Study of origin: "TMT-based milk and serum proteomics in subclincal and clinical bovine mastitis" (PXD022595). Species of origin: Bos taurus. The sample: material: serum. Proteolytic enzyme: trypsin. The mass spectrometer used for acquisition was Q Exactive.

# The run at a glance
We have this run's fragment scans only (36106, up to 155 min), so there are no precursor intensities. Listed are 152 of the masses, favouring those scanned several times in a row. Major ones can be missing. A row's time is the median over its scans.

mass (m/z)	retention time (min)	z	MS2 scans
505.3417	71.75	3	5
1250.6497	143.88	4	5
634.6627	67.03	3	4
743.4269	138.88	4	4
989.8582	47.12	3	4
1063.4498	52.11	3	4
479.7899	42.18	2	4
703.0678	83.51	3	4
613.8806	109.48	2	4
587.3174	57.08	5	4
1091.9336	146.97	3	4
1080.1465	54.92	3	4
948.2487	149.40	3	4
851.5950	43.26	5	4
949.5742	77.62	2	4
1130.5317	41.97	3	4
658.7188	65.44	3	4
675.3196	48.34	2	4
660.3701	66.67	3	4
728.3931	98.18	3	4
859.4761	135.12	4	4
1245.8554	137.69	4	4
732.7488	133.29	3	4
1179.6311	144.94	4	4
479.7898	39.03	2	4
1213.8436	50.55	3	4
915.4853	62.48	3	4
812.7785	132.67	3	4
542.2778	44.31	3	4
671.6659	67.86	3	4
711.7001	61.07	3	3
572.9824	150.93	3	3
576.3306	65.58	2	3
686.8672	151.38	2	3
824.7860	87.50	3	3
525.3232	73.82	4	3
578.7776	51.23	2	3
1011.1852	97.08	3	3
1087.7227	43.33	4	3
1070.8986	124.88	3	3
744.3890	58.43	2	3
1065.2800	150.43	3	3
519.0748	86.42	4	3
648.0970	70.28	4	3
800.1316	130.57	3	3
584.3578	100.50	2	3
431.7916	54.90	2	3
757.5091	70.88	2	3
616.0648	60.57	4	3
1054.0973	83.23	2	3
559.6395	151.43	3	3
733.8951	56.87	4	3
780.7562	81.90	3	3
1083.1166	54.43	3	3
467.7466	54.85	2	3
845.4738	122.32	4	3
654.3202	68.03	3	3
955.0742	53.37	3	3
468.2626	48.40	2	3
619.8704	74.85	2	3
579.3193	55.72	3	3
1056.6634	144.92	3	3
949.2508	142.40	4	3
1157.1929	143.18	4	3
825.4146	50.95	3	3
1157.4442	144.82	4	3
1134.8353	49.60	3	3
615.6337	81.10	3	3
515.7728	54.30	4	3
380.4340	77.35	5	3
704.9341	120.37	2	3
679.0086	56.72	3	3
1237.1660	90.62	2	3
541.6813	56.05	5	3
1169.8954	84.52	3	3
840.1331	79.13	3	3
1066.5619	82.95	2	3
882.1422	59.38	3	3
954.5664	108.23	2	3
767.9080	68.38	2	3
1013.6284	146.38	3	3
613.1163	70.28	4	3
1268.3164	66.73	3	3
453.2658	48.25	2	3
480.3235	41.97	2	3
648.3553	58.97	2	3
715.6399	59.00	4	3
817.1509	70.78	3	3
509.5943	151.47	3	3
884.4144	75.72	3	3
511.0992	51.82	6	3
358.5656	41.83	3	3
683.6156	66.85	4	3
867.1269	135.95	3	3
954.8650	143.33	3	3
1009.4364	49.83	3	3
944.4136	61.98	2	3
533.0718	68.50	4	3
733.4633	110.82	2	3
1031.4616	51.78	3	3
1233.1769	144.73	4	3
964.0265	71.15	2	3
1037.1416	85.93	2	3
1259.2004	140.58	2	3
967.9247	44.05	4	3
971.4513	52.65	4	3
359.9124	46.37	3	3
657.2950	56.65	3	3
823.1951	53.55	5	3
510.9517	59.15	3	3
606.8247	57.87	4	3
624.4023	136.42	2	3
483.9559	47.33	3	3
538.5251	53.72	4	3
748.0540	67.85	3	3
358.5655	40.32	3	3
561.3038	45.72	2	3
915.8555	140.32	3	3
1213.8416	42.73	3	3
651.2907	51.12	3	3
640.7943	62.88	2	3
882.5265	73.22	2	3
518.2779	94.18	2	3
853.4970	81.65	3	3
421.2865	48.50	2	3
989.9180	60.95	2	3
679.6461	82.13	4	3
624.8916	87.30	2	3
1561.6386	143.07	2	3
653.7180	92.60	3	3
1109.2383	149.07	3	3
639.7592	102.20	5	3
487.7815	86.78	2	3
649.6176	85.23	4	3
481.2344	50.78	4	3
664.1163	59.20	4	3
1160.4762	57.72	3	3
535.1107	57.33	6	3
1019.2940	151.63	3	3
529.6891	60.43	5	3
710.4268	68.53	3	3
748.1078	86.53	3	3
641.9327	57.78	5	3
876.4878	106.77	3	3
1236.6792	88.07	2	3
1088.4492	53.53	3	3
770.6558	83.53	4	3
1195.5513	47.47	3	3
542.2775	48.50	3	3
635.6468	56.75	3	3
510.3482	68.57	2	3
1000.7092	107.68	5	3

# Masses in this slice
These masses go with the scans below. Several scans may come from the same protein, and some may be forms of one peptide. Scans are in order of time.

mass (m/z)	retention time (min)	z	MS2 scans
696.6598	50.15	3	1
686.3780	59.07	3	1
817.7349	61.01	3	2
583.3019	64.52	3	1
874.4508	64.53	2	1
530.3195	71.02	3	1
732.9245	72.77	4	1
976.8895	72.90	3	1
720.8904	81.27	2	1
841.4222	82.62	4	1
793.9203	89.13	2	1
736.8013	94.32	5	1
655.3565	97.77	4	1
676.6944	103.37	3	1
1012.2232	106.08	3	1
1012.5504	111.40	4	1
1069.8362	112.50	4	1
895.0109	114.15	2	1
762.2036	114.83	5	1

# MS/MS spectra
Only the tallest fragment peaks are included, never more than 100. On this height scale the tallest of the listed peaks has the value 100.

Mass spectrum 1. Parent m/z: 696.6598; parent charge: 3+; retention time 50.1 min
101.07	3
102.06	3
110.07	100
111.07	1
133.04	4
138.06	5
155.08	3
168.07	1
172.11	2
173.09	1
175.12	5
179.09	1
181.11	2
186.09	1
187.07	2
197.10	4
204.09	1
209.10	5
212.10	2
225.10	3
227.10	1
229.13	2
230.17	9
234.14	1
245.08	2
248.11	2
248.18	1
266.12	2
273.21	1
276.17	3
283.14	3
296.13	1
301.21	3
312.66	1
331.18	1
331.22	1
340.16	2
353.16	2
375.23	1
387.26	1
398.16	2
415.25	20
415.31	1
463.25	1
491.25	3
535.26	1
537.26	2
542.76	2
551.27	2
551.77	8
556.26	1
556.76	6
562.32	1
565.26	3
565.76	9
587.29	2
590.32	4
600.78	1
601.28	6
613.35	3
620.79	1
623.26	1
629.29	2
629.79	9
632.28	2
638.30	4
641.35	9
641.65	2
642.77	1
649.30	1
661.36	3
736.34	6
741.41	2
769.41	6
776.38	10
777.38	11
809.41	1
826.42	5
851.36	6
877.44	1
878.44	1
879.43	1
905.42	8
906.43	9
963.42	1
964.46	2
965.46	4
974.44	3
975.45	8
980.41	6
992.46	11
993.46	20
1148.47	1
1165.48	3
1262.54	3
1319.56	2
Ions assigned: 175.12 (y1); 276.17 (y2); 375.23 (y3); 535.26 (y4); 649.30 (y5); 736.34 (y6); 851.36 (y7); 980.41 (y8); 1165.48 (y10); 1262.54 (y11); 1319.56 (y12); 301.21 (b1); 415.25 (b2); 641.35 (b4); 769.41 (b5); 826.42 (b6); 632.28 (y5-17); 1148.47 (y10-17); 623.26 (y11-17^2); 809.41 (b6-17); 273.21 (a1); 387.26 (a2); 613.35 (a4); 741.41 (a5); 212.10 (internal GPG); 283.14 (internal QGP); 340.16 (internal QGPG); 101.07 (imm(Q)); 102.06 (imm(E)); 133.04 (imm(C(cam))); 230.17 (whole tag)
What it could be:
1. [TMT6plex]-ANPEQGPGQEDSNC[Carbamidomethyl]VTR | confident, 99%

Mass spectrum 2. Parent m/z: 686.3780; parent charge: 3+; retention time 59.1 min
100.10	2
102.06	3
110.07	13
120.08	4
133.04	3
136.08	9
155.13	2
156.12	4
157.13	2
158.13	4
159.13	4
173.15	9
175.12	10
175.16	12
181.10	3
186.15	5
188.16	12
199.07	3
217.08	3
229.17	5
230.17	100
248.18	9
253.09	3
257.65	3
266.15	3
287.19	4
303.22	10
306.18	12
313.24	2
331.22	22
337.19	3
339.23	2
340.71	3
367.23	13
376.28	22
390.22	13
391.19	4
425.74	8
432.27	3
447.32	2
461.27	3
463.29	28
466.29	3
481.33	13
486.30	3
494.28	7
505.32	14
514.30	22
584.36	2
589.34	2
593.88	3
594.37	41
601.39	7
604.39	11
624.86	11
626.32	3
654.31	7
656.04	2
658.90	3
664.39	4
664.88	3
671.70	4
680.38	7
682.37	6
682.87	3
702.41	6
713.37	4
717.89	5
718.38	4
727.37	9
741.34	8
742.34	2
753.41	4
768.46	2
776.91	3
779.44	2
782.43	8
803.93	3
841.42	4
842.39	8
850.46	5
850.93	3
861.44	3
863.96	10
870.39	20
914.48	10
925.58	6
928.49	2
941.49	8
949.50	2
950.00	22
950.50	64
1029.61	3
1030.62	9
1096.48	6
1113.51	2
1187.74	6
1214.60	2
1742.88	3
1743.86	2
Ions assigned: 376.28 (y1); 505.32 (y2); 604.39 (y3); 481.33 (y4^2); 1187.74 (y6); 594.37 (y6^2); 658.90 (y7^2); 702.41 (y8^2); 782.43 (y9^2); 863.96 (y10^2); 331.22 (b1); 494.28 (b2); 654.31 (b3); 741.34 (b4); 870.39 (b5); 1096.48 (b7); 727.37 (b8^2); 776.91 (b9^2); 841.42 (b10^2); 303.22 (a1); 466.29 (a2); 626.32 (a3); 842.39 (a5); 680.38 (parent-18^3); 584.36 (internal PEK[TMT6plex]); 102.06 (imm(E)); 133.04 (imm(C(cam))); 136.08 (imm(Y)); 230.17 (whole tag)
What it could be:
1. [TMT6plex]-TYC[Carbamidomethyl]SEPEK[TMT6plex]VEK[TMT6plex] | confident, 99%

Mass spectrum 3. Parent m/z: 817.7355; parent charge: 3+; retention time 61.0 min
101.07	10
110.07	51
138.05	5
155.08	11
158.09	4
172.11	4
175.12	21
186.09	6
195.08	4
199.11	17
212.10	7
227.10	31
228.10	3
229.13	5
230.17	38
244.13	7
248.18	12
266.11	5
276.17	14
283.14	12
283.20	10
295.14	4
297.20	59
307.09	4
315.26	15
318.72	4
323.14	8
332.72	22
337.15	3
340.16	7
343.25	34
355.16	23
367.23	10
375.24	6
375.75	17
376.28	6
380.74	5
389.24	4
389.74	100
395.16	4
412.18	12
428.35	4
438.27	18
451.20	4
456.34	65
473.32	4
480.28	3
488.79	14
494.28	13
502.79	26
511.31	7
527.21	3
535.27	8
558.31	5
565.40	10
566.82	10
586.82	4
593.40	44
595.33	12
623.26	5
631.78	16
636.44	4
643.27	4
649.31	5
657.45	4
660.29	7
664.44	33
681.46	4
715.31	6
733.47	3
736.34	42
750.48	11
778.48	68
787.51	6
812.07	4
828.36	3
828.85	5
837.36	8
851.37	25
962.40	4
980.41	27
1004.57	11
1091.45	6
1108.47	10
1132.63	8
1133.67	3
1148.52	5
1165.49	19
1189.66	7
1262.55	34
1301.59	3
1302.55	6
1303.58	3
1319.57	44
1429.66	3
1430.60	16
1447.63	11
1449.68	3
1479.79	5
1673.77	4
Compared with scan 1, this peptide measures about 363.23 Da heavier. Shared peaks include scan 1's y4, y5, y6, y7, y8, y10, y11 and y12. Shifted by that mass: that scan's b1 to 664.44 (b4 here), b2 to 778.48 (b5 here), b4 to 1004.57 (b7 here), b5 to 1132.63 (b8 here), b6 to 1189.66 (b9 here).
Ions assigned: 175.12 (y1); 276.17 (y2); 375.24 (y3); 535.27 (y4); 649.31 (y5); 736.34 (y6); 851.37 (y7); 980.41 (y8); 1108.47 (y9); 1165.49 (y10); 1262.55 (y11); 631.78 (y11^2); 1319.57 (y12); 660.29 (y12^2); 1447.63 (y13); 837.36 (y15^2); 343.25 (b1); 456.34 (b2); 593.40 (b3); 297.20 (b3^2); 664.44 (b4); 332.72 (b4^2); 778.48 (b5); 389.74 (b5^2); 438.27 (b6^2); 1004.57 (b7); 502.79 (b7^2); 1132.63 (b8); 566.82 (b8^2); 1189.66 (b9); 595.33 (b9^2); 158.09 (y1-17); 962.40 (y8-18); 1091.45 (y9-17); 623.26 (y11-17^2); 1302.55 (y12-17); 1430.60 (y13-17); 715.31 (y13-18^2); 828.36 (y15-18^2); 828.85 (y15-17^2); 380.74 (b5-18^2); 494.28 (b7-17^2); 558.31 (b8-17^2); 586.82 (b9-17^2); 315.26 (a1); 428.35 (a2); 565.40 (a3); 636.44 (a4); 750.48 (a5); 812.07 (parent-17^3); 199.11 (internal PE-28); 212.10 (internal NP); 227.10 (internal PE); 283.14 (internal ANP); 337.15 (internal PEQ-18); 340.16 (internal QGPG); 355.16 (internal PEQ); 412.18 (internal ANPE); 527.21 (internal PGQED); 110.07 (imm(H)); 230.17 (whole tag)
What it could be:
1. [TMT6plex]-ILHANPEQGPGQEDSNC[Carbamidomethyl]VTR | confident, 99%

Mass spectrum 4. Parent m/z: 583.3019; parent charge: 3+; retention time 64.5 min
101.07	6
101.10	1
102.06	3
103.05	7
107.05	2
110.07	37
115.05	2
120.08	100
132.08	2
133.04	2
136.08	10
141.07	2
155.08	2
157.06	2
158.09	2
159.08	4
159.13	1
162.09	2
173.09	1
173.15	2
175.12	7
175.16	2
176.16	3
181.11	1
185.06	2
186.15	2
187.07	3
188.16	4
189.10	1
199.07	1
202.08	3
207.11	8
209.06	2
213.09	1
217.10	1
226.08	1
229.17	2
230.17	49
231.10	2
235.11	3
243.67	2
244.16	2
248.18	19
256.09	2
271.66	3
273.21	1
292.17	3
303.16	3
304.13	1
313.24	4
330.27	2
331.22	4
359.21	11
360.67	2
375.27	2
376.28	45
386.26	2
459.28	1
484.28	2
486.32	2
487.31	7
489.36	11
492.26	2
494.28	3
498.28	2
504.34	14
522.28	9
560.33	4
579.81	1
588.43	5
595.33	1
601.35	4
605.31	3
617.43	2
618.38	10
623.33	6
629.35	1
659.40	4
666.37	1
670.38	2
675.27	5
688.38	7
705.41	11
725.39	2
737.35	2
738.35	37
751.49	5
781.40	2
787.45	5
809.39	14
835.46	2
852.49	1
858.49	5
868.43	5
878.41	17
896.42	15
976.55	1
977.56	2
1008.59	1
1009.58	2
Ions assigned: 376.28 (y1); 504.34 (y2); 618.38 (y3); 705.41 (y4); 359.21 (b1); 522.28 (b2); 623.33 (b3); 738.35 (b4); 809.39 (b5); 896.42 (b6); 486.32 (y2-18); 487.31 (y2-17); 244.16 (y2-17^2); 601.35 (y3-17); 688.38 (y4-17); 605.31 (b3-18); 878.41 (b6-18); 331.22 (a1); 494.28 (a2); 595.33 (a3); 781.40 (a5); 868.43 (a6); 141.07 (internal AS-18); 159.08 (internal AS); 187.07 (internal DA); 202.08 (internal SN); 207.11 (internal SF-28); 235.11 (internal SF); 101.07 (imm(Q)); 102.06 (imm(E)); 120.08 (imm(F)); 136.08 (imm(Y)); 230.17 (whole tag)
What it could be:
1. [TMT6plex]-EYTDASFSNQK[TMT6plex] | confident, 99%
Another precursor seems to contribute: [TMT6plex]-TQTVQAHYVLK[TMT6plex] (3+, m/z 582.68): 459.28 (b2); 489.36 (y2); 560.33 (b3); 588.43 (y3); 659.40 (b4); 751.49 (y4); 787.45 (b5); 858.49 (b6)

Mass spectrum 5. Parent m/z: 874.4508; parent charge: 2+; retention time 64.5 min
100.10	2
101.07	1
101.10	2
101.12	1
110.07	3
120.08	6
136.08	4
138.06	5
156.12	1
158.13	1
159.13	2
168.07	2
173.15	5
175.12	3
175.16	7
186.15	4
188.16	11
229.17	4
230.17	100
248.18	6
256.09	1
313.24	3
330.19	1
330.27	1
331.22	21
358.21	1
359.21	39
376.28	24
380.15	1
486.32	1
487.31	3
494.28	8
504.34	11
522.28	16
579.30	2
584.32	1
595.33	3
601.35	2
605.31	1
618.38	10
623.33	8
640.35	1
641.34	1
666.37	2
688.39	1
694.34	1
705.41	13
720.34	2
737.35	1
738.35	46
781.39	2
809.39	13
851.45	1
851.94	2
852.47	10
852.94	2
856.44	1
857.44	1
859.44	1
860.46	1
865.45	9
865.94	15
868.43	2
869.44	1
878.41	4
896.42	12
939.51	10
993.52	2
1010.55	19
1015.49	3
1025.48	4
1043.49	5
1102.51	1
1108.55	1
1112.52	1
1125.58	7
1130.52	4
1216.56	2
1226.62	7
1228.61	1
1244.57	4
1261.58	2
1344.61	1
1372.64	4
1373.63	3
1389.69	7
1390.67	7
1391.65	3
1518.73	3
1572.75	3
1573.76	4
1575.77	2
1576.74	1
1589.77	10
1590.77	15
Same neutral mass as scan 4, in a different charge state and at about the same time. The peaks in common include scan 4's b3, b4, b5, b6, y1, y2, y3 and y4.
Ions assigned: 376.28 (y1); 504.34 (y2); 618.38 (y3); 705.41 (y4); 939.51 (y6); 1010.55 (y7); 1125.58 (y8); 1226.62 (y9); 1389.69 (y10); 359.21 (b1); 522.28 (b2); 623.33 (b3); 738.35 (b4); 809.39 (b5); 896.42 (b6); 1043.49 (b7); 1130.52 (b8); 1244.57 (b9); 486.32 (y2-18); 487.31 (y2-17); 601.35 (y3-17); 688.39 (y4-17); 993.52 (y7-17); 1108.55 (y8-17); 605.31 (b3-18); 720.34 (b4-18); 878.41 (b6-18); 1025.48 (b7-18); 1112.52 (b8-18); 331.22 (a1); 494.28 (a2); 595.33 (a3); 868.43 (a6); 1015.49 (a7); 865.45 (parent-18^2); 865.94 (parent-17^2); 380.15 (internal YTD); 101.07 (imm(Q)); 120.08 (imm(F)); 136.08 (imm(Y)); 230.17 (whole tag)
What it could be:
1. [TMT6plex]-EYTDASFSNQK[TMT6plex] | confident, 99%

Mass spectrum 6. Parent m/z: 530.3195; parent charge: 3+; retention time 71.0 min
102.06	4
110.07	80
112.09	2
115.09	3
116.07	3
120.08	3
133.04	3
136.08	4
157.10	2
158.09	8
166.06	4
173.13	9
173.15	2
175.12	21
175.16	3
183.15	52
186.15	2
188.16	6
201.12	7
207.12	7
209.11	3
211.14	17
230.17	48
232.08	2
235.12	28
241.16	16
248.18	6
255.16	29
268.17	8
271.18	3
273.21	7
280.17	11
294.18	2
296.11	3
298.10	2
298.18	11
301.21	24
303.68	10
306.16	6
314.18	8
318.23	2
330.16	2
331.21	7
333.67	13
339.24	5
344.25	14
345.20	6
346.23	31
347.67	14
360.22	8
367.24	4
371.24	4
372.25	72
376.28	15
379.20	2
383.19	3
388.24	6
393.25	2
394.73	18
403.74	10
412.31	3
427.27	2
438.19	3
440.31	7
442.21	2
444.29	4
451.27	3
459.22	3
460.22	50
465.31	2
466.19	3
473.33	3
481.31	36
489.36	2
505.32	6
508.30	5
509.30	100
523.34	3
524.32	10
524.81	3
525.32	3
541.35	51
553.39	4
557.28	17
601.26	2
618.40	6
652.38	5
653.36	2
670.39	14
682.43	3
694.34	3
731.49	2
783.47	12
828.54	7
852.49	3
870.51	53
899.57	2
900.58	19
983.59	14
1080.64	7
Ions assigned: 175.12 (y1); 331.21 (y3); 444.29 (y4); 541.35 (y5); 271.18 (y5^2); 670.39 (y6); 783.47 (y7); 870.51 (y8); 983.59 (y9); 1080.64 (y10); 301.21 (b1); 372.25 (b2); 509.30 (b3); 255.16 (b3^2); 303.68 (b4^2); 360.22 (b5^2); 403.74 (b6^2); 524.81 (b8^2); 158.09 (y1-17); 314.18 (y3-17); 427.27 (y4-17); 652.38 (y6-18); 653.36 (y6-17); 852.49 (y8-18); 394.73 (b6-18^2); 451.27 (b7-18^2); 273.21 (a1); 344.25 (a2); 481.31 (a3); 157.10 (internal GV); 173.13 (internal LS-28); 183.15 (internal PL-28); 201.12 (internal LS); 207.12 (internal HP-28); 211.14 (internal PL); 235.12 (internal HP); 268.17 (internal PIG); 280.17 (internal PLS-18); 298.18 (internal PLS); 306.16 (internal AHP); 367.24 (internal PIGV); 102.06 (imm(E)); 110.07 (imm(H)); 112.09 (imm(R-17)); 230.17 (whole tag)
What it could be:
1. [TMT6plex]-AAHPLSIEPIGVR | confident, 99%

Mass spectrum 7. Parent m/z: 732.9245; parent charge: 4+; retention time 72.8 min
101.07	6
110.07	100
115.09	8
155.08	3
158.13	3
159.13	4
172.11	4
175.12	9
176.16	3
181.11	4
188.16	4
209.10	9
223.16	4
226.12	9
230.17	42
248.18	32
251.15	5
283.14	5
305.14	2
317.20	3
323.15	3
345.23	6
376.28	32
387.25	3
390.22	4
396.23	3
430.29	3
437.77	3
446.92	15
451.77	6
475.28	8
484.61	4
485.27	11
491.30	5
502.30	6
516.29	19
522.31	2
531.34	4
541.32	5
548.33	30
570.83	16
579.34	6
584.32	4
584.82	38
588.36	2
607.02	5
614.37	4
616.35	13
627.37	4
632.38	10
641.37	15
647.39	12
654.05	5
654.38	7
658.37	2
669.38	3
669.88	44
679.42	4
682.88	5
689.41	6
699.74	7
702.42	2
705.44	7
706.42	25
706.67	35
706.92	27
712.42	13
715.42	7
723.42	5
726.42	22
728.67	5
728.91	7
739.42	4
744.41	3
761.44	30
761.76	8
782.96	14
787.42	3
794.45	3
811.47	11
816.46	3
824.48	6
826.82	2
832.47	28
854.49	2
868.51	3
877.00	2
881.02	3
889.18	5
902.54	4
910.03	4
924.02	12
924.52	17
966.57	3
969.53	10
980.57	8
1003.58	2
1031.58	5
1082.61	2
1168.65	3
Ions assigned: 376.28 (y1); 491.30 (y2); 548.33 (y3); 647.39 (y4); 761.44 (y5); 832.47 (y6); 969.53 (y7); 485.27 (y7^2); 1082.61 (y8); 682.88 (y11^2); 739.42 (y12^2); 824.48 (y14^2); 881.02 (y15^2); 387.25 (b3^2); 902.54 (b4); 451.77 (b4^2); 1031.58 (b5); 516.29 (b5^2); 1168.65 (b6); 584.82 (b6^2); 390.22 (b6^3); 641.37 (b7^2); 669.88 (b8^2); 446.92 (b8^3); 726.42 (b9^2); 484.61 (b9^3); 782.96 (b10^2); 522.31 (b10^3); 811.47 (b11^2); 541.32 (b11^3); 924.02 (b13^2); 616.35 (b13^3); 980.57 (b14^2); 654.05 (b14^3); 699.74 (b15^3); 723.42 (b16^3); 794.45 (b18^3); 744.41 (y5-17); 1003.58 (a5); 728.67 (parent-17^4); 155.08 (internal GP); 181.11 (internal HA-28); 209.10 (internal HA); 223.16 (internal HL-28); 226.12 (internal PQ); 251.15 (internal HL); 283.14 (internal GPQ); 323.15 (internal HAN); 396.23 (internal LGPQ); 101.07 (imm(Q)); 110.07 (imm(H)); 230.17 (whole tag); 654.38 (b14^3 13C); 728.91 (parent-17^4 13C); 924.52 (b13^2 13C)
What it could be:
1. [TMT6plex]-K[TMT6plex]GEEEHLGILGPQLHANVGDK[TMT6plex] | probable, 90%

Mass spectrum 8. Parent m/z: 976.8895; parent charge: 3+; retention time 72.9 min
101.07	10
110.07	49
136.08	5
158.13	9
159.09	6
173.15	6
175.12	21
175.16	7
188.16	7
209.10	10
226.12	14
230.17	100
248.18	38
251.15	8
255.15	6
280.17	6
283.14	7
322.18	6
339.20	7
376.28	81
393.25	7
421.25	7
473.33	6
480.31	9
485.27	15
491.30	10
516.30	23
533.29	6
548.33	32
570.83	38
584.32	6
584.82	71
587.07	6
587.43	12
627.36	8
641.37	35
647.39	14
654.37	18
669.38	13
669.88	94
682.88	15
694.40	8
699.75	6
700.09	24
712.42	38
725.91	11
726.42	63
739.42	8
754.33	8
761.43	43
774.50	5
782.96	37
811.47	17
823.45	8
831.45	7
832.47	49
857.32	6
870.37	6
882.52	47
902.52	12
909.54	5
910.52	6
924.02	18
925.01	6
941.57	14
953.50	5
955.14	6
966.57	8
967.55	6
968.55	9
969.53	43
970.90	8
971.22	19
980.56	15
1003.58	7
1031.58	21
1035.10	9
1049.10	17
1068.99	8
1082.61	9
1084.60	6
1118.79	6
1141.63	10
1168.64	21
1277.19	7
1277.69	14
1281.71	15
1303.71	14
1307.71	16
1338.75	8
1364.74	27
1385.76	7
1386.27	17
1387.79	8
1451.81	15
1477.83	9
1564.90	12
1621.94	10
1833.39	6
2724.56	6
Same neutral mass as scan 7, at another charge and at about the same time. Shared peaks include that scan's y4, y5, y6, y7, y7^2, y8, y11^2 and y12^2.
Ions assigned: 376.28 (y1); 491.30 (y2); 548.33 (y3); 647.39 (y4); 761.43 (y5); 832.47 (y6); 969.53 (y7); 485.27 (y7^2); 1082.61 (y8); 1307.71 (y10); 654.37 (y10^2); 1364.74 (y11); 682.88 (y11^2); 1477.83 (y12); 739.42 (y12^2); 587.43 (b1); 902.52 (b4); 1031.58 (b5); 516.30 (b5^2); 1168.64 (b6); 584.82 (b6^2); 1281.71 (b7); 641.37 (b7^2); 1338.75 (b8); 669.88 (b8^2); 1451.81 (b9); 726.42 (b9^2); 1564.90 (b10); 782.96 (b10^2); 1621.94 (b11); 811.47 (b11^2); 924.02 (b13^2); 980.56 (b14^2); 1049.10 (b15^2); 1084.60 (b16^2); 1141.63 (b17^2); 1277.19 (b20^2); 533.29 (y8-17^2); 1003.58 (a5); 970.90 (parent-18^3); 971.22 (parent-17^3); 209.10 (internal HA); 226.12 (internal PQ); 251.15 (internal HL); 283.14 (internal GPQ); 339.20 (internal PQL); 421.25 (internal HLGI); 101.07 (imm(Q)); 110.07 (imm(H)); 230.17 (whole tag); 1277.69 (b20^2 13C)
What it could be:
1. [TMT6plex]-K[TMT6plex]GEEEHLGILGPQLHANVGDK[TMT6plex] | confident, 99%

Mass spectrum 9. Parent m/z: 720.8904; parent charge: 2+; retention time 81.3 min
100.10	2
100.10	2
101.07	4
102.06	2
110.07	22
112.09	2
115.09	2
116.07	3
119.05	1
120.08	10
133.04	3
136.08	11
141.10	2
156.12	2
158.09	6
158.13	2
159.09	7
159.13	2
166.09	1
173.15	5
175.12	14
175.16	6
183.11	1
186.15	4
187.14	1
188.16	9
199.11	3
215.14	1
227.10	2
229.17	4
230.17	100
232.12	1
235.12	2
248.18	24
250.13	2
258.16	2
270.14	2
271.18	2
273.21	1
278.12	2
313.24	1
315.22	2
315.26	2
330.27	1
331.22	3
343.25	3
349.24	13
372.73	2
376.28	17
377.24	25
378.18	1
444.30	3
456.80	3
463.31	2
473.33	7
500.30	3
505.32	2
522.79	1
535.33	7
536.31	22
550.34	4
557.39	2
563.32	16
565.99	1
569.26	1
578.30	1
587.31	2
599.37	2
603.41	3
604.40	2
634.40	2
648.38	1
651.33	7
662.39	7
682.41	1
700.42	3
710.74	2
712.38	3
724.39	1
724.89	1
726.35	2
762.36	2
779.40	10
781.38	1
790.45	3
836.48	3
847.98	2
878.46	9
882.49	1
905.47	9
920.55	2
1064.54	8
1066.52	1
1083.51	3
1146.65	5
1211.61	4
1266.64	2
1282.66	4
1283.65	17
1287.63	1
Ions assigned: 376.28 (y1); 536.31 (y2); 651.33 (y3); 779.40 (y4); 878.46 (y5); 1064.54 (y6); 377.24 (b1); 563.32 (b2); 662.39 (b3); 790.45 (b4); 905.47 (b5); 762.36 (y4-17); 349.24 (a1); 535.33 (a2); 712.38 (parent-17^2); 101.07 (imm(Q)); 120.08 (imm(F)); 133.04 (imm(C(cam))); 159.09 (imm(W)); 230.17 (whole tag)
What it could be:
1. [TMT6plex]-FWVQDC[Carbamidomethyl]K[TMT6plex] | confident, 99%

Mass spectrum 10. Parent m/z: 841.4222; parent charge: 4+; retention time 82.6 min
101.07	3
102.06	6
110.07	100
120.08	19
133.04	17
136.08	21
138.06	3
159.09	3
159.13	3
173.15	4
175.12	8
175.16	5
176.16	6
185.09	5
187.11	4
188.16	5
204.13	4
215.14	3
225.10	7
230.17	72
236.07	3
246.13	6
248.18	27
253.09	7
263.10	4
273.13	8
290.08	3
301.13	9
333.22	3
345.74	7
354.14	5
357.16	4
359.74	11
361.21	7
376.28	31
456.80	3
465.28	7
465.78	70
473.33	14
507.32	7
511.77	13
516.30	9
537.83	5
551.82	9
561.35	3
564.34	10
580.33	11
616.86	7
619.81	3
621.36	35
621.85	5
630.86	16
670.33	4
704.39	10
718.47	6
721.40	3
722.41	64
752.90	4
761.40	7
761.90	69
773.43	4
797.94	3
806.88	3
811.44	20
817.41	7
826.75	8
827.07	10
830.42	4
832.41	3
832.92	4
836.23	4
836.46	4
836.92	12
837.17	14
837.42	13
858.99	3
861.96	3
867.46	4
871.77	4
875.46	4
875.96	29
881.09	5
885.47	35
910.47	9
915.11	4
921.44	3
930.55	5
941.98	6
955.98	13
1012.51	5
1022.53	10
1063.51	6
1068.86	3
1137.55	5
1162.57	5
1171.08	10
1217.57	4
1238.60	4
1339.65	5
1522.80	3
Ions assigned: 376.28 (y1); 507.32 (y2); 564.34 (y3); 621.36 (y4); 722.41 (y5); 885.47 (y6); 1022.53 (y7); 511.77 (y7^2); 1137.55 (y8); 1238.60 (y9); 619.81 (y9^2); 1339.65 (y10); 670.33 (y10^2); 806.88 (y12^2); 361.21 (b1); 718.47 (b2); 359.74 (b2^2); 930.55 (b4); 465.78 (b4^2); 516.30 (b5^2); 551.82 (b6^2); 580.33 (b7^2); 630.86 (b8^2); 704.39 (b9^2); 1522.80 (b10); 761.90 (b10^2); 811.44 (b11^2); 875.96 (b12^2); 955.98 (b13^2); 1012.51 (b14^2); 1171.08 (b17^2); 881.09 (b19^3); 867.46 (y6-18); 621.85 (b8-18^2); 752.90 (b10-18^2); 1162.57 (b17-17^2); 333.22 (a1); 836.92 (parent-18^4); 837.17 (parent-17^4); 215.14 (internal LT); 225.10 (internal DH-28); 253.09 (internal DH); 263.10 (internal FD); 273.13 (internal HY-28); 290.08 (internal EC[Carbamidomethyl]); 301.13 (internal HY); 354.14 (internal TDH); 102.06 (imm(E)); 110.07 (imm(H)); 120.08 (imm(F)); 133.04 (imm(C(cam))); 136.08 (imm(Y)); 230.17 (whole tag); 837.42 (parent-17^4 13C)
What it could be:
1. [TMT6plex]-MK[TMT6plex]PDTAGTFDVEC[Carbamidomethyl]LTTDHYTGGMK[TMT6plex] | confident, 99%

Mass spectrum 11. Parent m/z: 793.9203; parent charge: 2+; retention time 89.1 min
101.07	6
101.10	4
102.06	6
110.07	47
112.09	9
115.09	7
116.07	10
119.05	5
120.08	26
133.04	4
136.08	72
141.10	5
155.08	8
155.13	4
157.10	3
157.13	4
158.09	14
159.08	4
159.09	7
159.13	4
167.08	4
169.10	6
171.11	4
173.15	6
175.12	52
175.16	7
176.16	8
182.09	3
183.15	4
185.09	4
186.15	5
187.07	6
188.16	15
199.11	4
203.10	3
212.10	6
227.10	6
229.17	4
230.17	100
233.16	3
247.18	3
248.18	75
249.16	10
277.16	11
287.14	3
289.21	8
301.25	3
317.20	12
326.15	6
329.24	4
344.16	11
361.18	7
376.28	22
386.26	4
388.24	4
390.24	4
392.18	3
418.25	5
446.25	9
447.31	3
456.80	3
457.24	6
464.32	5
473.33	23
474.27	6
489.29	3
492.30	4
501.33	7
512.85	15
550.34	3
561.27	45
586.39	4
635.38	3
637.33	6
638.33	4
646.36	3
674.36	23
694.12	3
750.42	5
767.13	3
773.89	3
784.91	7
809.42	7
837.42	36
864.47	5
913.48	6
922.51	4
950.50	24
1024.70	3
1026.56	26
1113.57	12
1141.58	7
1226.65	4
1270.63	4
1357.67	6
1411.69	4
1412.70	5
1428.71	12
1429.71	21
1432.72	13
Ions assigned: 175.12 (y1); 361.18 (y3); 474.27 (y4); 637.33 (y5); 750.42 (y6); 913.48 (y7); 457.24 (y7^2); 1026.56 (y8); 1141.58 (y9); 1270.63 (y10); 317.20 (b1); 446.25 (b2); 561.27 (b3); 674.36 (b4); 837.42 (b5); 950.50 (b6); 1113.57 (b7); 1226.65 (b8); 158.09 (y1-17); 287.14 (y2-17); 344.16 (y3-17); 289.21 (a1); 418.25 (a2); 646.36 (a4); 809.42 (a5); 922.51 (a6); 784.91 (parent-18^2); 390.24 (internal LYL); 392.18 (internal DLY); 102.06 (imm(E)); 112.09 (imm(R-17)); 136.08 (imm(Y)); 230.17 (whole tag)
What it could be:
1. [TMT6plex]-SEDLYLYLGER | confident, 99%

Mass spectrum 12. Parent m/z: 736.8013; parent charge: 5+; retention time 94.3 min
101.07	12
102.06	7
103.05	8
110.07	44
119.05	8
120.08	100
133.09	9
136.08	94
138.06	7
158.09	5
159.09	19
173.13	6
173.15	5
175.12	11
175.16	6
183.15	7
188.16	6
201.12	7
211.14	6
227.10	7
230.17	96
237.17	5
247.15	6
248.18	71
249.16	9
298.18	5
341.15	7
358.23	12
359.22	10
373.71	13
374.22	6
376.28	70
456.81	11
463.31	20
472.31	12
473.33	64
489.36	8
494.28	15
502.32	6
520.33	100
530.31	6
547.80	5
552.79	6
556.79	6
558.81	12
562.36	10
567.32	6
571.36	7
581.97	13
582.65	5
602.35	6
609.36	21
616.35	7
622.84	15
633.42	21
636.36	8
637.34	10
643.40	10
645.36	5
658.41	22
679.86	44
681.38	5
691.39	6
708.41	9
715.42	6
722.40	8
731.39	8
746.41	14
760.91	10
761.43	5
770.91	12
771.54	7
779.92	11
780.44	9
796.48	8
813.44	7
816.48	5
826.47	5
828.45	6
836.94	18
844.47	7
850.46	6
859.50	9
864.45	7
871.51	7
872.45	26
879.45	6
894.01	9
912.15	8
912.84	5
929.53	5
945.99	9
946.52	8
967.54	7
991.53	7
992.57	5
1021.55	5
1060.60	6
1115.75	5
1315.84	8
Ions assigned: 376.28 (y1); 463.31 (y2); 520.33 (y3); 633.42 (y4); 796.48 (y5); 894.01 (y11^2); 967.54 (y12^2); 645.36 (y12^3); 359.22 (b1); 609.36 (b3); 746.41 (b4); 373.71 (b4^2); 859.50 (b5); 494.28 (b6^2); 558.81 (b7^2); 622.84 (b8^2); 679.86 (b9^2); 779.92 (b11^2); 836.94 (b12^2); 872.45 (b13^2); 581.97 (b13^3); 945.99 (b14^2); 912.15 (b19^3); 502.32 (y3-18); 828.45 (y10-18^2); 770.91 (b11-18^2); 173.13 (internal LS-28); 201.12 (internal LS); 616.35 (internal K[TMT6plex]EE); 715.42 (internal LDK[TMT6plex]E); 101.07 (imm(Q)); 102.06 (imm(E)); 110.07 (imm(H)); 120.08 (imm(F)); 136.08 (imm(Y)); 230.17 (whole tag)
What it could be:
1. [TMT6plex]-ELHHLQEQNLSNAFLDK[TMT6plex]EEFYIGSK[TMT6plex] isolated at M+3 | confident, 99%

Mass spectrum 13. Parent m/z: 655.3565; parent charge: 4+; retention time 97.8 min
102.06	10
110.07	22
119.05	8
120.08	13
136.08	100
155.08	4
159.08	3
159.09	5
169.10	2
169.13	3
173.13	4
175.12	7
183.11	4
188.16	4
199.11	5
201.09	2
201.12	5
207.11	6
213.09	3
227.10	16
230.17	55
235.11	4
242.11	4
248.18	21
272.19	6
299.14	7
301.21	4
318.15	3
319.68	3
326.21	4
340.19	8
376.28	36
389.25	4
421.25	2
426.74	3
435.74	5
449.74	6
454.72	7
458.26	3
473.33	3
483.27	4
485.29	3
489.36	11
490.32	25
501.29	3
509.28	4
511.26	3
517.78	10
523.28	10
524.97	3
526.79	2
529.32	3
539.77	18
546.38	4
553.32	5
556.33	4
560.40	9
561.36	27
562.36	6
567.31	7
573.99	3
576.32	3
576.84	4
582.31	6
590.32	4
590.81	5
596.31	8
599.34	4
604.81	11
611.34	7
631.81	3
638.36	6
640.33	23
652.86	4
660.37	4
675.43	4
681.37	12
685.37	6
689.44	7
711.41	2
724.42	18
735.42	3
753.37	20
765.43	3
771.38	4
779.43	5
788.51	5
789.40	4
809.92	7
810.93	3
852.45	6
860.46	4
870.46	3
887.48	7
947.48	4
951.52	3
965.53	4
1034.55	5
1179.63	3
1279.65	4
Ions assigned: 175.12 (y1); 389.25 (y3); 660.37 (y6); 947.48 (y9); 771.38 (b5); 454.72 (b6^2); 511.26 (b7^2); 539.77 (b8^2); 596.31 (b9^2); 652.86 (b10^2); 681.37 (b11^2); 779.43 (b13^2); 485.29 (a3); 102.06 (imm(E)); 110.07 (imm(H)); 230.17 (whole tag)
What it could be:
1. [TMT6plex]-GPEEEHLGILGPVISAEVGDTIR isolated at M+1 | probable, 95%

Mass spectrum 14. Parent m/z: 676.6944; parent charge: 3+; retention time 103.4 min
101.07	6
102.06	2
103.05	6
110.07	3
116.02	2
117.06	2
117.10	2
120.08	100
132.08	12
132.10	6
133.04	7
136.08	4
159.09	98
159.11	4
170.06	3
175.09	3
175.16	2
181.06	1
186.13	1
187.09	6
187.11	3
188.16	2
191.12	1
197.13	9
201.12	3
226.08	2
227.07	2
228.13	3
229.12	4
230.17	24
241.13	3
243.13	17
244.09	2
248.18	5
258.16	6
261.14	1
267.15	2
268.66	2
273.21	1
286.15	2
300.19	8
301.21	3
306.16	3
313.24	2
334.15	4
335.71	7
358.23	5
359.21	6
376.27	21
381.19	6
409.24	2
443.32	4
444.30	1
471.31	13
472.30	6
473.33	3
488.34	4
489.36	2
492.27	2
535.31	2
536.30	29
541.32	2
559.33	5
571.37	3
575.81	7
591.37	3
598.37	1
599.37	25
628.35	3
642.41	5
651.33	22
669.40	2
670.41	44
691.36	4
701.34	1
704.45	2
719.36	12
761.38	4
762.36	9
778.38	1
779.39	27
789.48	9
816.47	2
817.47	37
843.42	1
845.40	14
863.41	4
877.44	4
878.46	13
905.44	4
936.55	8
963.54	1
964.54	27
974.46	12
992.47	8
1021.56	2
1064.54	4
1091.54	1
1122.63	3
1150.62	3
Relative to scan 9, the neutral mass is about 587.30 Da heavier. Recurring here: that scan's y1, y2, y3, y4, y5 and y6. Moved by the same mass: that scan's b1 to 964.54 (b7 here), b2 to 1150.62 (b8 here).
Ions assigned: 376.27 (y1); 536.30 (y2); 268.66 (y2^2); 651.33 (y3); 779.39 (y4); 878.46 (y5); 1064.54 (y6); 301.21 (b1); 358.23 (b2); 471.31 (b3); 599.37 (b4); 670.41 (b5); 817.47 (b6); 964.54 (b7); 1150.62 (b8); 761.38 (y4-18); 762.36 (y4-17); 381.19 (y4-18^2); 273.21 (a1); 443.32 (a3); 571.37 (a4); 642.41 (a5); 789.48 (a6); 936.55 (a7); 228.13 (internal VQ); 244.09 (internal QD); 258.16 (internal WV-28); 286.15 (internal WV); 306.16 (internal FW-28); 334.15 (internal FW); 101.07 (imm(Q)); 120.08 (imm(F)); 133.04 (imm(C(cam))); 159.09 (imm(W)); 230.17 (whole tag)
What it could be:
1. [TMT6plex]-AGLQAFFWVQDC[Carbamidomethyl]K[TMT6plex] | probable, 90%

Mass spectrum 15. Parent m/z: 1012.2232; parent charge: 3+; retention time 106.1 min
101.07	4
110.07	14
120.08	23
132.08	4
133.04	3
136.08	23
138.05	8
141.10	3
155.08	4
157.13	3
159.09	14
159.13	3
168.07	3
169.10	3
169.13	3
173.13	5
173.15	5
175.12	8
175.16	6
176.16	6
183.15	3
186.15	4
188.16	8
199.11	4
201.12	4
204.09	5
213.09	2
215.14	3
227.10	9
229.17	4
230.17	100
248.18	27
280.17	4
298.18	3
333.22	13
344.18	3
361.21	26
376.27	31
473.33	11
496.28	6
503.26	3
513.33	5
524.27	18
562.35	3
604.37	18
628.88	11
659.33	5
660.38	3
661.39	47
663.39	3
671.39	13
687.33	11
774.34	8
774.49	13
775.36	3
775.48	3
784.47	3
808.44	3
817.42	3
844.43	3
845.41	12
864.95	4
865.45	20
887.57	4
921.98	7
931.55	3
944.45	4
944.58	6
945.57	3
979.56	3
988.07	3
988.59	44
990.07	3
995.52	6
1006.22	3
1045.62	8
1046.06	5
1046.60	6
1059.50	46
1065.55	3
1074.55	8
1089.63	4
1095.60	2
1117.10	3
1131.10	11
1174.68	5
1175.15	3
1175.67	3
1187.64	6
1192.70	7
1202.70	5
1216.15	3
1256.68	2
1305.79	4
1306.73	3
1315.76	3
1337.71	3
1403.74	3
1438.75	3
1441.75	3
Ions assigned: 376.27 (y1); 604.37 (y3); 661.39 (y4); 887.57 (y6); 944.58 (y7); 1045.62 (y8); 1192.70 (y9); 1305.79 (y10); 988.59 (y14^2); 1174.68 (y18^2); 1337.71 (y20^2); 361.21 (b1); 524.27 (b2); 687.33 (b3); 845.41 (b5); 1059.50 (b7); 865.45 (b11^2); 921.98 (b12^2); 995.52 (b13^2); 1046.06 (b14^2); 1074.55 (b15^2); 1131.10 (b16^2); 1187.64 (b17^2); 1216.15 (b18^2); 1175.67 (y9-17); 931.55 (y13-17^2); 1065.55 (b15-18^2); 333.22 (a1); 496.28 (a2); 659.33 (a3); 817.42 (a5); 1006.22 (parent-18^3); 155.08 (internal GP); 199.11 (internal PT); 213.09 (internal DP); 671.39 (internal DPTK[TMT6plex]); 784.47 (internal PTK[TMT6plex]DI); 120.08 (imm(F)); 136.08 (imm(Y)); 230.17 (whole tag)
What it could be:
1. [TMT6plex]-MYYSAVDPTK[TMT6plex]DIFTGLIGPMK[TMT6plex] | confident, 99%

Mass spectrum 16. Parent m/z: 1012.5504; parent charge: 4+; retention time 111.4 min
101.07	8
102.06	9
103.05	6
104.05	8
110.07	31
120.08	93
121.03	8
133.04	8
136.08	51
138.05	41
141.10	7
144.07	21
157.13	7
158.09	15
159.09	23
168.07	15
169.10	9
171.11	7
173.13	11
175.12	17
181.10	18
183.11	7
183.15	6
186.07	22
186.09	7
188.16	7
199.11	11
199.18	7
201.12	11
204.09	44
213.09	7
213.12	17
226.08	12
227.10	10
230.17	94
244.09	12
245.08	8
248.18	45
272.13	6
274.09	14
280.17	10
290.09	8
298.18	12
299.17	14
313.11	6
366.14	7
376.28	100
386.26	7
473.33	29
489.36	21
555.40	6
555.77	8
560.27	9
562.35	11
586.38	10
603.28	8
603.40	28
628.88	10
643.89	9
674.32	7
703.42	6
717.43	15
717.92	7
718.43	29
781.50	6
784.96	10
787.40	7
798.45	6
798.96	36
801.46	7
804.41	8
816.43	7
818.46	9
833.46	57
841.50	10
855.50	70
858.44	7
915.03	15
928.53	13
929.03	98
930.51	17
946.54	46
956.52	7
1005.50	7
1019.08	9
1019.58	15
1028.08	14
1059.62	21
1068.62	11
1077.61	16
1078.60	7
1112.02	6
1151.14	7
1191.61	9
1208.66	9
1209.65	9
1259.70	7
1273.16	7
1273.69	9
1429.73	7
Ions assigned: 376.28 (y1); 489.36 (y2); 603.40 (y3); 718.43 (y4); 833.46 (y5); 946.54 (y6); 1059.62 (y7); 816.43 (y12^2); 586.38 (b3); 643.89 (b7^2); 717.43 (b8^2); 798.96 (b9^2); 855.50 (b10^2); 929.03 (b11^2); 1028.08 (b13^2); 1077.61 (b14^2); 1151.14 (b15^2); 1208.66 (b16^2); 928.53 (y6-18); 1019.08 (b13-18^2); 1068.62 (b14-18^2); 1429.73 (b20-17^2); 171.11 (internal PT-28); 173.13 (internal TV-28); 181.10 (internal PT-18); 183.11 (internal TV-18); 199.11 (internal PT); 201.12 (internal TV); 226.08 (internal EN-18); 244.09 (internal EN); 245.08 (internal DE); 280.17 (internal PTV-18); 298.18 (internal PTV); 560.27 (internal PTVFD); 102.06 (imm(E)); 120.08 (imm(F)); 136.08 (imm(Y)); 230.17 (whole tag); 1019.58 (b13-18^2 13C)
What it could be:
1. LK[TMT6plex]DVDK[TMT6plex]EFYLFPTVFDENESLLLDDNIK[TMT6plex] | confident, 99%

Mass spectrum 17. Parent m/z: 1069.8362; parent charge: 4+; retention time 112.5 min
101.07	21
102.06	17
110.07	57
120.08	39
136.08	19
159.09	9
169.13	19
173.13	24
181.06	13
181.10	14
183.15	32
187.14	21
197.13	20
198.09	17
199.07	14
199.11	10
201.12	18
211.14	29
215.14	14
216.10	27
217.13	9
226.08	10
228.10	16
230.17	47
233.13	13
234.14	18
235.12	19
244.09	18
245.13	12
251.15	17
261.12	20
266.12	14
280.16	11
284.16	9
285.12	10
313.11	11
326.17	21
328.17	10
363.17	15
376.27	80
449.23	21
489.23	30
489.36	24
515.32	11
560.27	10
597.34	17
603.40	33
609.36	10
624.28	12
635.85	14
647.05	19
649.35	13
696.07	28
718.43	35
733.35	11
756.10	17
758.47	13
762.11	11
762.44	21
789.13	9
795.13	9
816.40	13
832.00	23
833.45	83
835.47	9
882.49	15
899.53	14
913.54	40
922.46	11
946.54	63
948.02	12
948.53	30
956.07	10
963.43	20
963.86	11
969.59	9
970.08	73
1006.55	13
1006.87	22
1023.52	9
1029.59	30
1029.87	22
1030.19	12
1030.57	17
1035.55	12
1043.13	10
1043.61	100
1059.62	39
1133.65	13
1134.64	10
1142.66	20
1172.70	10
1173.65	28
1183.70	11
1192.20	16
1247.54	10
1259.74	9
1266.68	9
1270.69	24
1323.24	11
Compared with scan 16, the neutral mass is about 229.14 Da heavier. Shared peaks include scan 16's y1, y2, y3, y4, y5, y6 and y7. Shifted by that mass, divided by the ion's charge: scan 16's b7^2 to 758.47, b8^2 to 832.00, b9^2 to 913.54, b10^2 to 970.08, b11^2 to 1043.61.
Ions assigned: 376.27 (y1); 489.36 (y2); 603.40 (y3); 718.43 (y4); 833.45 (y5); 946.54 (y6); 1059.62 (y7); 1172.70 (y8); 1259.74 (y9); 515.32 (b5^2); 758.47 (b7^2); 832.00 (b8^2); 913.54 (b9^2); 609.36 (b9^3); 970.08 (b10^2); 647.05 (b10^3); 1043.61 (b11^2); 696.07 (b11^3); 1142.66 (b13^2); 762.11 (b13^3); 1192.20 (b14^2); 795.13 (b14^3); 1323.24 (b16^2); 882.49 (b16^3); 1035.55 (b20^3); 1133.65 (b13-18^2); 173.13 (internal TV-28); 181.10 (internal PT-18); 199.11 (internal PT); 201.12 (internal TV); 216.10 (internal EN-28); 217.13 (internal FP-28); 226.08 (internal EN-18); 244.09 (internal EN); 245.13 (internal FP); 560.27 (internal PTVFD); 102.06 (imm(E)); 120.08 (imm(F)); 136.08 (imm(Y)); 230.17 (whole tag)
What it could be:
1. [TMT6plex]-LK[TMT6plex]DVDK[TMT6plex]EFYLFPTVFDENESLLLDDNIK[TMT6plex] | probable, 90%

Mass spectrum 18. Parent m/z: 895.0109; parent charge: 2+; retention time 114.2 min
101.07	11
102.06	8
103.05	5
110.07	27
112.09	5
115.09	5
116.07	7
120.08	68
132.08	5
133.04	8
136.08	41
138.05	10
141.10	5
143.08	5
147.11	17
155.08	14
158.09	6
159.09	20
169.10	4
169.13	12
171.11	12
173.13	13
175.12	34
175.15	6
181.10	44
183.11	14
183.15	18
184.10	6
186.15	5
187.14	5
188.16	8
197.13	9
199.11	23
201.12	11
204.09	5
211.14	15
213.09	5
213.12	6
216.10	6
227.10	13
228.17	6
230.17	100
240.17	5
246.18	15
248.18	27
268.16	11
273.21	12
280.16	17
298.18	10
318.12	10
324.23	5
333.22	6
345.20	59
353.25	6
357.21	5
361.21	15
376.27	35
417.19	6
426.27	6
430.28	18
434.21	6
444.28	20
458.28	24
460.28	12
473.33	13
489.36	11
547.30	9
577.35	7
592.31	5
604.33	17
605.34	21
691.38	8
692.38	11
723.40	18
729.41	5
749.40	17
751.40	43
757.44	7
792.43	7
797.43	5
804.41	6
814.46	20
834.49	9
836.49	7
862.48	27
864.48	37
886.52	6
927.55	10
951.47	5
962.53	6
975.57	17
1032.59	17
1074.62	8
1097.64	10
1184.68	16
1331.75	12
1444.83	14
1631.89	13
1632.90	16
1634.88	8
Ions assigned: 175.12 (y1); 434.21 (y3); 547.30 (y4); 757.44 (y6); 814.46 (y7); 927.55 (y8); 1097.64 (y10); 1184.68 (y11); 1331.75 (y12); 1444.83 (y13); 345.20 (b1); 458.28 (b2); 605.34 (b3); 692.38 (b4); 749.40 (b5); 862.48 (b6); 975.57 (b7); 1032.59 (b8); 158.09 (y1-17); 318.12 (y2-17); 417.19 (y3-17); 797.43 (y7-17); 430.28 (a2); 577.35 (a3); 834.49 (a6); 268.16 (internal IGP); 324.23 (internal PLI); 112.09 (imm(R-17)); 120.08 (imm(F)); 133.04 (imm(C(cam))); 230.17 (whole tag)
What it could be:
1. [TMT6plex]-DLFSGLIGPLIVC[Carbamidomethyl]R | probable, 90%

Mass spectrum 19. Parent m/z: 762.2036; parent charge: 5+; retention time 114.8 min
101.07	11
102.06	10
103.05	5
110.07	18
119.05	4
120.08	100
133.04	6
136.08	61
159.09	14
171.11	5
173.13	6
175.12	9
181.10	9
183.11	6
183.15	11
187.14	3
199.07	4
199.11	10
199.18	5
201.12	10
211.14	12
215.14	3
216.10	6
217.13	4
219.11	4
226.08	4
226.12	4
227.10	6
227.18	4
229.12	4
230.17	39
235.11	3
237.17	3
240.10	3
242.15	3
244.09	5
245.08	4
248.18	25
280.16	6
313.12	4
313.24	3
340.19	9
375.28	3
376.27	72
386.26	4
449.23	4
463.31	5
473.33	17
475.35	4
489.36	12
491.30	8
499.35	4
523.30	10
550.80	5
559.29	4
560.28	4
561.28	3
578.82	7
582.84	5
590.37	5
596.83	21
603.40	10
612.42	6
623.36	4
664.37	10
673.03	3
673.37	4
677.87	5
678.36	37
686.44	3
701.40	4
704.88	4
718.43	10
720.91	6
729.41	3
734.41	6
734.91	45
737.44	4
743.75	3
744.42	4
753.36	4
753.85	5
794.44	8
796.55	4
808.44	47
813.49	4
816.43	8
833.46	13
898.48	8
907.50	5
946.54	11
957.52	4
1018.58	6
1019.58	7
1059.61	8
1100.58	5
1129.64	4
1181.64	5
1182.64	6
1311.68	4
Against scan 16, this peptide measures about 240.19 Da lighter. Shared peaks include that scan's y1, y2, y3, y4, y5, y6 and y7.
Ions assigned: 376.27 (y1); 489.36 (y2); 603.40 (y3); 718.43 (y4); 833.46 (y5); 946.54 (y6); 1059.61 (y7); 559.29 (b3); 523.30 (b5^2); 596.83 (b6^2); 678.36 (b7^2); 734.91 (b8^2); 808.44 (b9^2); 907.50 (b11^2); 701.40 (y4-17); 816.43 (y5-17); 898.48 (b11-18^2); 171.11 (internal PT-28); 173.13 (internal TV-28); 181.10 (internal PT-18); 183.11 (internal TV-18); 199.11 (internal PT); 199.18 (internal LL-28); 201.12 (internal TV); 227.18 (internal LL); 229.12 (internal LD); 245.08 (internal DE); 102.06 (imm(E)); 120.08 (imm(F)); 136.08 (imm(Y)); 230.17 (whole tag)
What it could be:
1. [TMT6plex]-DVDK[TMT6plex]EFYLFPTVFDEN[Deamidated]ESLLLDDNIK[TMT6plex] | likely, 80%
2. [TMT6plex]-DVDK[TMT6plex]EFYLFPTVFDENESLLLDDNIK[TMT6plex] isolated at M+1 | unlikely, 10%

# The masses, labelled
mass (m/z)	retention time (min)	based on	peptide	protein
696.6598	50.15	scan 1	[TMT6plex]-ANPEQGPGQEDSNC[Carbamidomethyl]VTR	ferroxidase (A0A3Q1NJB1)
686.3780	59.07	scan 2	[TMT6plex]-TYC[Carbamidomethyl]SEPEK[TMT6plex]VEK[TMT6plex]	ferroxidase (A0A3Q1NJB1)
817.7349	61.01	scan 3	[TMT6plex]-ILHANPEQGPGQEDSNC[Carbamidomethyl]VTR	ferroxidase (A0A3Q1NJB1)
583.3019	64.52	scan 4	[TMT6plex]-EYTDASFSNQK[TMT6plex]	ferroxidase (A0A3Q1NJB1)
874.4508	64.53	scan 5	[TMT6plex]-EYTDASFSNQK[TMT6plex]	ferroxidase (A0A3Q1NJB1)
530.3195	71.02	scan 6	[TMT6plex]-AAHPLSIEPIGVR	ferroxidase (A0A3Q1NJB1)
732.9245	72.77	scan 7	[TMT6plex]-K[TMT6plex]GEEEHLGILGPQLHANVGDK[TMT6plex]	ferroxidase (A0A3Q1NJB1)
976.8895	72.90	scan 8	[TMT6plex]-K[TMT6plex]GEEEHLGILGPQLHANVGDK[TMT6plex]	ferroxidase (A0A3Q1NJB1)
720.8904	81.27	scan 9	[TMT6plex]-FWVQDC[Carbamidomethyl]K[TMT6plex]	ferroxidase (A0A3Q1NJB1)
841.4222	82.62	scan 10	[TMT6plex]-MK[TMT6plex]PDTAGTFDVEC[Carbamidomethyl]LTTDHYTGGMK[TMT6plex]	ferroxidase (A0A3Q1NJB1)
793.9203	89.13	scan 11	[TMT6plex]-SEDLYLYLGER	ferroxidase (A0A3Q1NJB1)
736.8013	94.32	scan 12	[TMT6plex]-ELHHLQEQNLSNAFLDK[TMT6plex]EEFYIGSK[TMT6plex] isolated at M+3	ferroxidase (A0A3Q1NJB1)
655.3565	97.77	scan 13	[TMT6plex]-GPEEEHLGILGPVISAEVGDTIR isolated at M+1	ferroxidase (A0A3Q1NJB1)
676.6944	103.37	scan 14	[TMT6plex]-AGLQAFFWVQDC[Carbamidomethyl]K[TMT6plex]	ferroxidase (A0A3Q1NJB1)
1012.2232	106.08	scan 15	[TMT6plex]-MYYSAVDPTK[TMT6plex]DIFTGLIGPMK[TMT6plex]	ferroxidase (A0A3Q1NJB1)
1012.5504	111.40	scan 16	LK[TMT6plex]DVDK[TMT6plex]EFYLFPTVFDENESLLLDDNIK[TMT6plex]	ferroxidase (A0A3Q1NJB1)
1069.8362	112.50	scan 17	[TMT6plex]-LK[TMT6plex]DVDK[TMT6plex]EFYLFPTVFDENESLLLDDNIK[TMT6plex]	ferroxidase (A0A3Q1NJB1)
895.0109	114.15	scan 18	[TMT6plex]-DLFSGLIGPLIVC[Carbamidomethyl]R	ferroxidase (A0A3Q1NJB1)
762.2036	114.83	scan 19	[TMT6plex]-DVDK[TMT6plex]EFYLFPTVFDEN[Deamidated]ESLLLDDNIK[TMT6plex] (uncertain)	ferroxidase (A0A3Q1NJB1)

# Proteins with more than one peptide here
- Scans 1, 2, 3, 4, 5, 6, 7, 8, 9, 10, 11, 12, 13, 14, 15, 16, 17, 18 and 19: 16 peptides of ferroxidase (CP, A0A3Q1NJB1). These scans cover residues 158-177, 238-248, 346-358, 426-436, 439-461, 468-480, 533-553, 566-593, 682-705, 717-727, 749-773, 794-814 and 883-896 of its 1060 residues.